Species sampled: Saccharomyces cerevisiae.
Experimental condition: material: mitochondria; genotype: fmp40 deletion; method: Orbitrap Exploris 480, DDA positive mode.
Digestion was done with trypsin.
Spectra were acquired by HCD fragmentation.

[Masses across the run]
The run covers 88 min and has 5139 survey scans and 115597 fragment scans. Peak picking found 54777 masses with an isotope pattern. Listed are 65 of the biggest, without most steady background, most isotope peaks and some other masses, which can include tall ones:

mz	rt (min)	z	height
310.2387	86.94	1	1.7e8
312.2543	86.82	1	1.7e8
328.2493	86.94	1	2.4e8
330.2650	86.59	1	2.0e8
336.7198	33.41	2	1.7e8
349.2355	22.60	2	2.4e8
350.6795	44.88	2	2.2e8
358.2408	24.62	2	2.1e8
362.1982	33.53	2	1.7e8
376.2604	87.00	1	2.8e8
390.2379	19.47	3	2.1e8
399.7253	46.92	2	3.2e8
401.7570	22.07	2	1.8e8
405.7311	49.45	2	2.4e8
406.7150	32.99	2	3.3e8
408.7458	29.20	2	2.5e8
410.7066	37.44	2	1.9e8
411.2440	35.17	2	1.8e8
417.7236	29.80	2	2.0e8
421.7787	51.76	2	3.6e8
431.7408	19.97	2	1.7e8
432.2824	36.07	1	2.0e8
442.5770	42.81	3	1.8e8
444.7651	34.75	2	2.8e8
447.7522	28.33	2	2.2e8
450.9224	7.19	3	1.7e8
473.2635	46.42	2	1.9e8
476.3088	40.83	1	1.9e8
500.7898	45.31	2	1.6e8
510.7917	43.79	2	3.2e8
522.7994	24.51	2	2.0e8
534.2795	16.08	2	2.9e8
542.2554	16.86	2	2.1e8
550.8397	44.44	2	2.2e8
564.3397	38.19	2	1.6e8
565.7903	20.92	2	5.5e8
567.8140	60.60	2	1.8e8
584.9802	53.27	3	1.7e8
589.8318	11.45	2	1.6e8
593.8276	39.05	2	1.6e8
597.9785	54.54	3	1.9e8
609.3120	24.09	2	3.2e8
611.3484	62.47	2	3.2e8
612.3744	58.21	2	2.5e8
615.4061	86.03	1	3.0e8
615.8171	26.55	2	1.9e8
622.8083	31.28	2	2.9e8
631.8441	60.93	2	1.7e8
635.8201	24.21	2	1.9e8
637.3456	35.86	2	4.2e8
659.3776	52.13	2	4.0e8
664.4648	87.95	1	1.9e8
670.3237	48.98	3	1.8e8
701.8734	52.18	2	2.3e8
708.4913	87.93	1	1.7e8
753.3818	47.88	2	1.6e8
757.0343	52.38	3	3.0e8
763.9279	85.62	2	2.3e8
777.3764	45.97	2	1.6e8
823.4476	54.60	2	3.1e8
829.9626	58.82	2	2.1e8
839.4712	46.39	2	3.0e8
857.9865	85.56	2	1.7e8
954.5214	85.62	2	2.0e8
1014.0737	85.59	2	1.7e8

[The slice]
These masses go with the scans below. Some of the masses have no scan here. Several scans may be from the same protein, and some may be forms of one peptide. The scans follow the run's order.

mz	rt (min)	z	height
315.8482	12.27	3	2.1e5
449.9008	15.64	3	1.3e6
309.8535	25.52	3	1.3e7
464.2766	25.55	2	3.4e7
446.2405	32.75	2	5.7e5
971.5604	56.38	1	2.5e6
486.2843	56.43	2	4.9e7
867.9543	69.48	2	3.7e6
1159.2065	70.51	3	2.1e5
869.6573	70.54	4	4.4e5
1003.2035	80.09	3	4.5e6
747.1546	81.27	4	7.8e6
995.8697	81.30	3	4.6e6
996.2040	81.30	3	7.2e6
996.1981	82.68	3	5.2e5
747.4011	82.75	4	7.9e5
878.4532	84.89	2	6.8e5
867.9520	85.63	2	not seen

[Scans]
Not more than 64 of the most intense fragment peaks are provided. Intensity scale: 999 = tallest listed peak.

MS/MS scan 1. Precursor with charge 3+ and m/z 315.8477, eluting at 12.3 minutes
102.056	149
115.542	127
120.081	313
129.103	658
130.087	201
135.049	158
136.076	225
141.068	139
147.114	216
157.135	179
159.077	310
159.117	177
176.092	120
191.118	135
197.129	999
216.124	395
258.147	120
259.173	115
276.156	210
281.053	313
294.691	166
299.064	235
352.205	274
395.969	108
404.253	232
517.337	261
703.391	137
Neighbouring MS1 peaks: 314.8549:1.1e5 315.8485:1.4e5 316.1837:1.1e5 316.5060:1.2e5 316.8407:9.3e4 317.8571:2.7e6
Potential peptides:
1. ELDALKEK 99%
Source protein: NADH-cytochrome b5 reductase 2 (MCR1, P36060)
Peak assignments: 102.056 = a1 | 129.103 = y1-18 | 130.087 = y1-17 | 147.114 = y1 | 258.147 = y2-18 | 259.173 = y4^2 | 276.156 = y2 | 294.691 = y5^2 | 352.205 = y6^2 | 404.253 = y3 | 517.337 = y4

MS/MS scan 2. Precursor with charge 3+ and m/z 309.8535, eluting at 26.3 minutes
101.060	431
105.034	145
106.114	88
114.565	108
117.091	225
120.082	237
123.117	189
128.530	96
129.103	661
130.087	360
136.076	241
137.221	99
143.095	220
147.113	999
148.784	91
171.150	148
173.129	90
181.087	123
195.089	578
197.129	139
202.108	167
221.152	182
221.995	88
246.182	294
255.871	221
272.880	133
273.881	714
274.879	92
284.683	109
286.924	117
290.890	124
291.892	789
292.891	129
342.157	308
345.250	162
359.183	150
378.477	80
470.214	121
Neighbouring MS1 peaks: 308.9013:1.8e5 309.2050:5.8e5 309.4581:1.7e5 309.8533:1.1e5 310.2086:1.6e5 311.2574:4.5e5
Potential peptides:
1. GHFQLVVK 99%
Source protein: NADH-cytochrome b5 reductase 2 (MCR1, P36060)
Peak assignments: 120.082 = F immonium | 129.103 = y1-18 | 130.087 = y1-17 | 147.113 = y1 | 173.129 = y3^2 | 195.089 = b2 | 246.182 = y2 | 342.157 = b3 | 345.250 = y3 | 470.214 = b4

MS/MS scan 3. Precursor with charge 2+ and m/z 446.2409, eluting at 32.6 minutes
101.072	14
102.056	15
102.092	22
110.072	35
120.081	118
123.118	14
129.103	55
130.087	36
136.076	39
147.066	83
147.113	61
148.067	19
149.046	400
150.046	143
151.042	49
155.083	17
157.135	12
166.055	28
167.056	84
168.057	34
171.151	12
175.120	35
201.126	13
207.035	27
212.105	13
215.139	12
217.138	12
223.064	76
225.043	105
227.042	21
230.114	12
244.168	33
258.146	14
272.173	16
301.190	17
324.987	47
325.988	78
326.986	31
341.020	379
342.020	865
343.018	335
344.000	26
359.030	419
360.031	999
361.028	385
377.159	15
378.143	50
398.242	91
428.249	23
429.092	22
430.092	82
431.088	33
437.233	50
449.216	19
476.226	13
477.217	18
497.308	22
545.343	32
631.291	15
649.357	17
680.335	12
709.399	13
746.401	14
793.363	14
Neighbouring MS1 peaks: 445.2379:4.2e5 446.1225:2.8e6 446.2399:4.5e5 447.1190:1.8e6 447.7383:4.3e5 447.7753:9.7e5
Potential peptides:
1. QEHVPGPK 85%
Source protein: NADH-cytochrome b5 reductase 2 (MCR1, P36060)
Peak assignments: 101.072 = a1 | 102.056 = E immonium | 110.072 = H immonium | 129.103 = y1-18 | 130.087 = y1-17 | 147.113 = y1 | 230.114 = a2 | 244.168 = y2 | 301.190 = y3 | 377.159 = b3-18 | 378.143 = b3-17 | 398.242 = y4 | 437.233 = p-18^2 | 476.226 = b4-18 | 477.217 = b4-17 | 497.308 = y5 | 631.291 = b6-17

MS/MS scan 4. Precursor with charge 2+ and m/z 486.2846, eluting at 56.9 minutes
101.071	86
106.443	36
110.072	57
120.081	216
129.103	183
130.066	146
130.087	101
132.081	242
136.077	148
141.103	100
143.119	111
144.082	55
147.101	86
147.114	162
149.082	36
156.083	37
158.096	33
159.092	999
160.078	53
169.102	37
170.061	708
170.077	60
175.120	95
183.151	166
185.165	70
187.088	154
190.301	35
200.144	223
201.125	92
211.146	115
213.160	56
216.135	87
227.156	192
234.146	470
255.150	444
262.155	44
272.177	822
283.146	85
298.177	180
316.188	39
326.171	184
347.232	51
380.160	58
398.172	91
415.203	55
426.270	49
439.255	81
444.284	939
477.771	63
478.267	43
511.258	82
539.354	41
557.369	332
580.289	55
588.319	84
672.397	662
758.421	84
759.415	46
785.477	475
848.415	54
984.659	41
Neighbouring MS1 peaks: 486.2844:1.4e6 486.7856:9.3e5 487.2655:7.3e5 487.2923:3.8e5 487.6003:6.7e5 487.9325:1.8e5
Potential peptides:
1. WIDLPISK 99%
Source protein: NADH-cytochrome b5 reductase 2 (MCR1, P36060)
Peak assignments: 129.103 = y1-18 | 130.087 = y1-17 | 147.114 = y1 | 159.092 = W immonium | 183.151 = LP-28 internal | 201.125 = IS internal | 211.146 = LP internal | 216.135 = y2-18 | 234.146 = y2 | 272.177 = a2 | 298.177 = PIS internal | 326.171 = DLP internal | 347.232 = y3 | 415.203 = b3 | 426.270 = y4-18 | 439.255 = IDLP internal | 444.284 = y4 | 477.771 = p-17^2 | 539.354 = y5-18 | 557.369 = y5 | 672.397 = y6 | 785.477 = y7

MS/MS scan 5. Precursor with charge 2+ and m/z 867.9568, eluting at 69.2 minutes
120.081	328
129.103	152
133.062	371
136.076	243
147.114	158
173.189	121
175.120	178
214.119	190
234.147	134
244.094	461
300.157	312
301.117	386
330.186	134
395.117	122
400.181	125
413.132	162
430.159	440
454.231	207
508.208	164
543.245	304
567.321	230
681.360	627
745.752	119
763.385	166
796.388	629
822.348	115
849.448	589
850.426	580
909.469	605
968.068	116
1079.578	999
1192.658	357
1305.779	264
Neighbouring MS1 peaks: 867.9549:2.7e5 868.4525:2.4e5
Potential peptides:
1. DQGELIGILN[+0.9840]NLGYSK 90%
2. DQGELIGILNN[+0.9840]LGYSK 5%
Too few site-determining ions to place the modification firmly.
Source protein: NADH-cytochrome b5 reductase 2 (MCR1, P36060)
Peak assignments (top candidate): 129.103 = y1-18 | 136.076 = Y immonium | 147.114 = y1 | 234.147 = y2 | 244.094 = b2 | 300.157 = GEL internal | 301.117 = b3 | 413.132 = b4-17 | 430.159 = b4 | 454.231 = y4 | 543.245 = b5 | 567.321 = y5 | 681.360 = y6 | 796.388 = y7 | 909.469 = y8 | 1079.578 = y10 | 1192.658 = y11

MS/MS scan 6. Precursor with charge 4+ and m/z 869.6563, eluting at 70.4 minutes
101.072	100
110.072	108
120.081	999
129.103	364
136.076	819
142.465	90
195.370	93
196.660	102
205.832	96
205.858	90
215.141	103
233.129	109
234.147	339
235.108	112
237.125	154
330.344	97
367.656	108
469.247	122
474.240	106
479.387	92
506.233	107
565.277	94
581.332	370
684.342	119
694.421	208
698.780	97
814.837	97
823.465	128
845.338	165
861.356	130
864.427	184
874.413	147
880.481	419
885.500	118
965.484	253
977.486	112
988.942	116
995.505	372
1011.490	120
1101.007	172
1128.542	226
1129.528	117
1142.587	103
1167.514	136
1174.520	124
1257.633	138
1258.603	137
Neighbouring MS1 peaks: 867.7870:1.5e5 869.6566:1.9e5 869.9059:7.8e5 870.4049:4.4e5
Potential peptides:
1. YPDKFNVTYFVDDKQDDQDFDGEISFISK 90%
Source protein: NADH-cytochrome b5 reductase 2 (MCR1, P36060)
Peak assignments: 101.072 = Q immonium | 120.081 = F immonium | 129.103 = y1-18 | 136.076 = Y immonium | 233.129 = a2 | 234.147 = y2 | 235.108 = SF internal | 474.240 = b8-18^2 | 581.332 = y5 | 684.342 = y12-18^2 | 694.421 = y6 | 823.465 = y7 | 864.427 = b7 | 880.481 = y8 | 965.484 = b8 | 977.486 = y9-18 | 995.505 = y9 | 1101.007 = y19^2 | 1128.542 = b9 | 1142.587 = y10 | 1167.514 = b19^2 | 1174.520 = y20^2 | 1258.603 = b10-17

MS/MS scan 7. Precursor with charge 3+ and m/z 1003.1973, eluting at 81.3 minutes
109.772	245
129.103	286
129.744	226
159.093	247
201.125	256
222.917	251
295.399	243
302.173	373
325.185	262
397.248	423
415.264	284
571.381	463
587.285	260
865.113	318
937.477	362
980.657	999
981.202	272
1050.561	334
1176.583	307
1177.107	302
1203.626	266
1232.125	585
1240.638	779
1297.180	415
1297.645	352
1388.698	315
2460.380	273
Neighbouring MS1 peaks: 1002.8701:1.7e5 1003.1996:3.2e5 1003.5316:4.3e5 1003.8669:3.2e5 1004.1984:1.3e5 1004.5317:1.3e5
Potential peptides:
1. SITLLGAGTGINPLYQLAHHIVENPNDK plus a sodium ion in place of a proton (+21.982 Da), site not determined 40%
Source protein: NADH-cytochrome b5 reductase 2 (MCR1, P36060), if the peptide is right
Peak assignments: 129.103 = y1-18 | 201.125 = b2 | 302.173 = b3 | 397.248 = b4-18 | 415.264 = b4 | 587.285 = y5 | 1176.583 = y21^2 | 1203.626 = y22-17^2 | 1232.125 = y23-17^2 | 1240.638 = y23^2 | 1297.180 = y24^2

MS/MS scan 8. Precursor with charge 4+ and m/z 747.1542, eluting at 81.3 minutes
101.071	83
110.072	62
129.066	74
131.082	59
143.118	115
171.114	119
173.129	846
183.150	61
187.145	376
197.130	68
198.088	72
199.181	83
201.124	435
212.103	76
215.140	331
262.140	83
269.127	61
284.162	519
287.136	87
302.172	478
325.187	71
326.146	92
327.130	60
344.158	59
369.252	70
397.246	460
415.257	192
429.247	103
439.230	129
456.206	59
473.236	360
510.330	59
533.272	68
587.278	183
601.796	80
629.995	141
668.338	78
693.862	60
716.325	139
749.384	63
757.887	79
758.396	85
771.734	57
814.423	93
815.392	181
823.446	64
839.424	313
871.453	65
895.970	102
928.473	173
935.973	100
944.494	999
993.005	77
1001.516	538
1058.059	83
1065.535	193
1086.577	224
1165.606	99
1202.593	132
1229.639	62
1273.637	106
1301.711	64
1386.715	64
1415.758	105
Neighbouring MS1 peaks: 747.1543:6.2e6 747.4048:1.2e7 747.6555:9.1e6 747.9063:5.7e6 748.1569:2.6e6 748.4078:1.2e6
Potential peptides:
1. SITLLGAGTGINPLYQLAHHIVENPNDK 99%
Source protein: NADH-cytochrome b5 reductase 2 (MCR1, P36060)
Peak assignments: 101.071 = Q immonium | 110.072 = H immonium | 129.066 = GA internal | 143.118 = LG-28 internal | 171.114 = LG internal | 173.129 = a2 | 187.145 = IT-28 internal | 197.130 = IT-18 internal | 201.124 = b2 | 212.103 = NP internal | 215.140 = IT internal | 262.140 = y2 | 284.162 = b3-18 | 287.136 = GAGT internal | 302.172 = b3 | 325.187 = INP internal | 326.146 = NPN internal | 327.130 = PND internal | 397.246 = b4-18 | 415.257 = b4 | 456.206 = y4-17 | 473.236 = y4 | 510.330 = b5-18 | 533.272 = y9^2 | 587.278 = y5 | 601.796 = y10^2 | 629.995 = y16^3 | 693.862 = y12^2 | 716.325 = y6 | 749.384 = y13-17^2 | 757.887 = y13^2 | 758.396 = y20^3 | 815.392 = y7 | 839.424 = y14^2 | 895.970 = y15^2 | 928.473 = y8 | 935.973 = y16-17^2 | 944.494 = y16^2 | 993.005 = y17-17^2 | 1001.516 = y17^2 | 1058.059 = y18^2 | 1065.535 = y9 | 1086.577 = y19^2 | 1165.606 = y21^2 | 1202.593 = y10 | 1229.639 = y23^2 | 1273.637 = y11 | 1386.715 = y12

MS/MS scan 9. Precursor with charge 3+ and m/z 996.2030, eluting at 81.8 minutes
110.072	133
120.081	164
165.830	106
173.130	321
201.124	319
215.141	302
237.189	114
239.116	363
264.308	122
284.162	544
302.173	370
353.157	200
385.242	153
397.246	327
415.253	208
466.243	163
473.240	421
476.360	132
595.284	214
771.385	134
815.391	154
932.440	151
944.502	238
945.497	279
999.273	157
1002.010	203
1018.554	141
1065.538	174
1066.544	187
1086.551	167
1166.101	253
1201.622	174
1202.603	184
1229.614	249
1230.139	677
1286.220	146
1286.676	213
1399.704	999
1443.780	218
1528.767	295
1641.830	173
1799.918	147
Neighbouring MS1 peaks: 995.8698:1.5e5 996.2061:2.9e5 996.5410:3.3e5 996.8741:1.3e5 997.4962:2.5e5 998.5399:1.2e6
Relative to scan 8, the neutral mass is about 1.00 Da heavier. Recurring here: that scan's b2, b3, b4, y4, y7, y9, y10 and y16^2. Moved by the same mass, divided by the ion's charge: that scan's y17^2 to 1002.010, y21^2 to 1166.101, y23^2 to 1230.139.
Potential peptides:
1. SITLLGAGTGIN[+0.9840]PLYQLAHHIVENPNDK 85%
Source protein: NADH-cytochrome b5 reductase 2 (MCR1, P36060)
Peak assignments: 110.072 = H immonium | 173.130 = a2 | 201.124 = b2 | 215.141 = IT internal | 284.162 = b3-18 | 302.173 = b3 | 397.246 = b4-18 | 415.253 = b4 | 473.240 = y4 | 815.391 = y7 | 944.502 = y16^2 | 1002.010 = y17^2 | 1065.538 = y9 | 1066.544 = y9 M+1 | 1166.101 = y21^2 | 1201.622 = y22^2 | 1202.603 = y10 | 1230.139 = y23^2 | 1286.676 = y24^2

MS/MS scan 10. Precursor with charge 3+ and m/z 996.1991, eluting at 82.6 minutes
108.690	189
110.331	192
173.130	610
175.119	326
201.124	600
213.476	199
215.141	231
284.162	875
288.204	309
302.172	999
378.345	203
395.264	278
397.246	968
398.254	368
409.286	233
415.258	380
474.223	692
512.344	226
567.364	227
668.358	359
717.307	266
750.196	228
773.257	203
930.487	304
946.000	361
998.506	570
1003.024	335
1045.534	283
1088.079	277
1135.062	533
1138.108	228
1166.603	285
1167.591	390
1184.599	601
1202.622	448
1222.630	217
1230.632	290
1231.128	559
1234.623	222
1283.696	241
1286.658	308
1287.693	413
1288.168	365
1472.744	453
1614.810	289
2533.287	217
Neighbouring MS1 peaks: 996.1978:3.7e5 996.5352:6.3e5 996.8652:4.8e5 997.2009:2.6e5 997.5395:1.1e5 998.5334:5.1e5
Potential peptides:
1. SITLLGAGTGINPLYQLAHHIVENPN[+0.9840]DK 45%
Source protein: NADH-cytochrome b5 reductase 2 (MCR1, P36060), if the peptide is right
Peak assignments: 173.130 = a2 | 201.124 = b2 | 284.162 = b3-18 | 302.172 = b3 | 397.246 = b4-18 | 415.258 = b4 | 474.223 = y4 | 717.307 = y6 | 1286.658 = y24^2

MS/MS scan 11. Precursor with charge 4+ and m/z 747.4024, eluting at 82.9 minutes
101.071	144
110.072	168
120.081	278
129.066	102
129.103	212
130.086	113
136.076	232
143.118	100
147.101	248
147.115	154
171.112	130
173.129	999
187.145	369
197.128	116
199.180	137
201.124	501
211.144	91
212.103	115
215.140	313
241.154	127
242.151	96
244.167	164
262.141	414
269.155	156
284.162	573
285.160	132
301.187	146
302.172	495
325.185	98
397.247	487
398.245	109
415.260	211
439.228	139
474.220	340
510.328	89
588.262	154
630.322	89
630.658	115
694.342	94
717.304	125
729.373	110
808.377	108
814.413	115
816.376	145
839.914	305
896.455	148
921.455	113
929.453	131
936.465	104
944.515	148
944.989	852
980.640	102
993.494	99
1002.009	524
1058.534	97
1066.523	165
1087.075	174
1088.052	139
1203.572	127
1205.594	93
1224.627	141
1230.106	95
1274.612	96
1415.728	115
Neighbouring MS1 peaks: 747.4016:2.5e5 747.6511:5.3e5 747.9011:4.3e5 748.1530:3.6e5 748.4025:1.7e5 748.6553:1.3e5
Same neutral mass as scan 9, in a different charge state. A modification may sit on another residue here, which would move the fragments between the two sites. Recurring here: that scan's b2, b3, b4 and y17^2.
Potential peptides:
1. SITLLGAGTGINPLYQLAHHIVENPN[+0.9840]DK 98%
Source protein: NADH-cytochrome b5 reductase 2 (MCR1, P36060)
Peak assignments: 101.071 = Q immonium | 110.072 = H immonium | 129.066 = GA internal | 129.103 = y1-18 | 130.086 = y1-17 | 136.076 = Y immonium | 143.118 = LG-28 internal | 147.115 = y1 | 171.112 = LG internal | 173.129 = a2 | 187.145 = IT-28 internal | 197.128 = IT-18 internal | 201.124 = b2 | 211.144 = PL internal | 212.103 = NP internal | 215.140 = IT internal | 242.151 = QL internal | 262.141 = y2 | 284.162 = b3-18 | 302.172 = b3 | 325.185 = INP internal | 397.247 = b4-18 | 415.260 = b4 | 474.220 = y4 | 510.328 = b5-18 | 588.262 = y5 | 630.322 = y16^3 | 630.658 = y16^3 M+1 | 694.342 = y12^2 | 717.304 = y6 | 816.376 = y7 | 839.914 = y14^2 | 896.455 = y15^2 | 929.453 = y8 | 936.465 = y16-17^2 | 944.989 = y16^2 | 993.494 = y17-17^2 | 1002.009 = y17^2 | 1058.534 = y18^2 | 1066.523 = y9 | 1087.075 = y19^2 | 1203.572 = y10 | 1230.106 = y23^2 | 1274.612 = y11

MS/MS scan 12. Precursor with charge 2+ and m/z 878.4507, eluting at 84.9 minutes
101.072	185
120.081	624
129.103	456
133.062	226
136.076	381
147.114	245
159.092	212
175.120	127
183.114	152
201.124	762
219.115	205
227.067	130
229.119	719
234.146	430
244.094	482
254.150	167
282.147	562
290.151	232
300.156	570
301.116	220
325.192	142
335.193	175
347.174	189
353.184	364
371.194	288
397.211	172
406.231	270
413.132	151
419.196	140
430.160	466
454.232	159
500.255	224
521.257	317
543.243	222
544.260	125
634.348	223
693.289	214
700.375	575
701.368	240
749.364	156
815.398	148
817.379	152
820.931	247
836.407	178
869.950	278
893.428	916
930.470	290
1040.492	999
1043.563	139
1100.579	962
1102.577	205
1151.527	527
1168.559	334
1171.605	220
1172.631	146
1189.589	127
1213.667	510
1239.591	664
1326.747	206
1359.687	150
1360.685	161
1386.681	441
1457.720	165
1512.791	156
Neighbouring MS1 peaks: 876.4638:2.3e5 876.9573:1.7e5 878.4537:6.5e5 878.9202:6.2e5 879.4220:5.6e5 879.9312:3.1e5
Potential peptides: unidentified

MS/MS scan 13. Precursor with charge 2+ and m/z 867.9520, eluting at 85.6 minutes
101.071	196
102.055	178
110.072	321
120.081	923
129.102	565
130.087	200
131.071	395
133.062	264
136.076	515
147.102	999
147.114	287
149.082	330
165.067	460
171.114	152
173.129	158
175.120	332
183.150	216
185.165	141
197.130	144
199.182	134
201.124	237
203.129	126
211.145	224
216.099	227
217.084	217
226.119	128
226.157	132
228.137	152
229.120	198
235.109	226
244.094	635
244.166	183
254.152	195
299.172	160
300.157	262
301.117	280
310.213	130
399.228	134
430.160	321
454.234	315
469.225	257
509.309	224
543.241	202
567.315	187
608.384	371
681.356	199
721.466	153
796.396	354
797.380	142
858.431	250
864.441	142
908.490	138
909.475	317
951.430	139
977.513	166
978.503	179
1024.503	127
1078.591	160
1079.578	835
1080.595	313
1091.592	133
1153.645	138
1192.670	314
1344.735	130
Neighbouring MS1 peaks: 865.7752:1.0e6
The same precursor as scan 5, but 16 min later. Recurring here: that scan's y1, y4, y5, y6, y7, y8, y10 and y11.
Potential peptides:
1. DQGELIGILN[+0.9840]NLGYSK 85%
2. DQGELIGILNN[+0.9840]LGYSK 10%
Too few site-determining ions to place the modification firmly.
Source protein: NADH-cytochrome b5 reductase 2 (MCR1, P36060)
Peak assignments (top candidate): 101.071 = Q immonium | 102.055 = E immonium | 129.102 = y1-18 | 130.087 = y1-17 | 136.076 = Y immonium | 147.114 = y1 | 216.099 = a2 | 244.094 = b2 | 300.157 = GEL internal | 301.117 = b3 | 399.228 = GILN[+0.9840] internal | 430.160 = b4 | 454.234 = y4 | 543.241 = b5 | 567.315 = y5 | 681.356 = y6 | 796.396 = y7 | 909.475 = y8 | 1079.578 = y10 | 1192.670 = y11

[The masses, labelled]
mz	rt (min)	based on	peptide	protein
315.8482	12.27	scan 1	ELDALKEK	MCR1
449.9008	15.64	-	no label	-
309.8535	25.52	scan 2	GHFQLVVK	MCR1
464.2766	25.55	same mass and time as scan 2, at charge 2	GHFQLVVK	MCR1
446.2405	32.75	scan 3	QEHVPGPK	MCR1
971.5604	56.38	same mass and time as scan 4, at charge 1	WIDLPISK	MCR1
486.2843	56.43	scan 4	WIDLPISK	MCR1
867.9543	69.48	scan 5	DQGELIGILN[+0.9840]NLGYSK (site uncertain)	MCR1
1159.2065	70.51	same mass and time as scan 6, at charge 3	YPDKFNVTYFVDDKQDDQDFDGEISFISK	MCR1
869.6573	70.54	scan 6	YPDKFNVTYFVDDKQDDQDFDGEISFISK	MCR1
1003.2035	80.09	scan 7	SITLLGAGTGINPLYQLAHHIVENPNDK with a sodium ion in place of a proton (+21.982 Da) (unlocalised) (only a guess)	MCR1, if the peptide is right
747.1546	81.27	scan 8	SITLLGAGTGINPLYQLAHHIVENPNDK	MCR1
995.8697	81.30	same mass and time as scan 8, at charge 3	SITLLGAGTGINPLYQLAHHIVENPNDK	MCR1
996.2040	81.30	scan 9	SITLLGAGTGIN[+0.9840]PLYQLAHHIVENPNDK	MCR1
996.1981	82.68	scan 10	SITLLGAGTGINPLYQLAHHIVENPN[+0.9840]DK (only a guess)	MCR1, if the peptide is right
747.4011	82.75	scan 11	SITLLGAGTGINPLYQLAHHIVENPN[+0.9840]DK	MCR1
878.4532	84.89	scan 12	no label	-
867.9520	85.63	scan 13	DQGELIGILN[+0.9840]NLGYSK (site uncertain)	MCR1

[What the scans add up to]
- Scans 1, 2, 3, 4, 5, 6, 8, 9, 11 and 13: 7 peptides of NADH-cytochrome b5 reductase 2 (MCR1, P36060). These scans cover residues 53-60, 116-123, 161-188, 208-244, 248-255 and 281-296 of its 302 residues. Scans 7 and 10 may belong here too.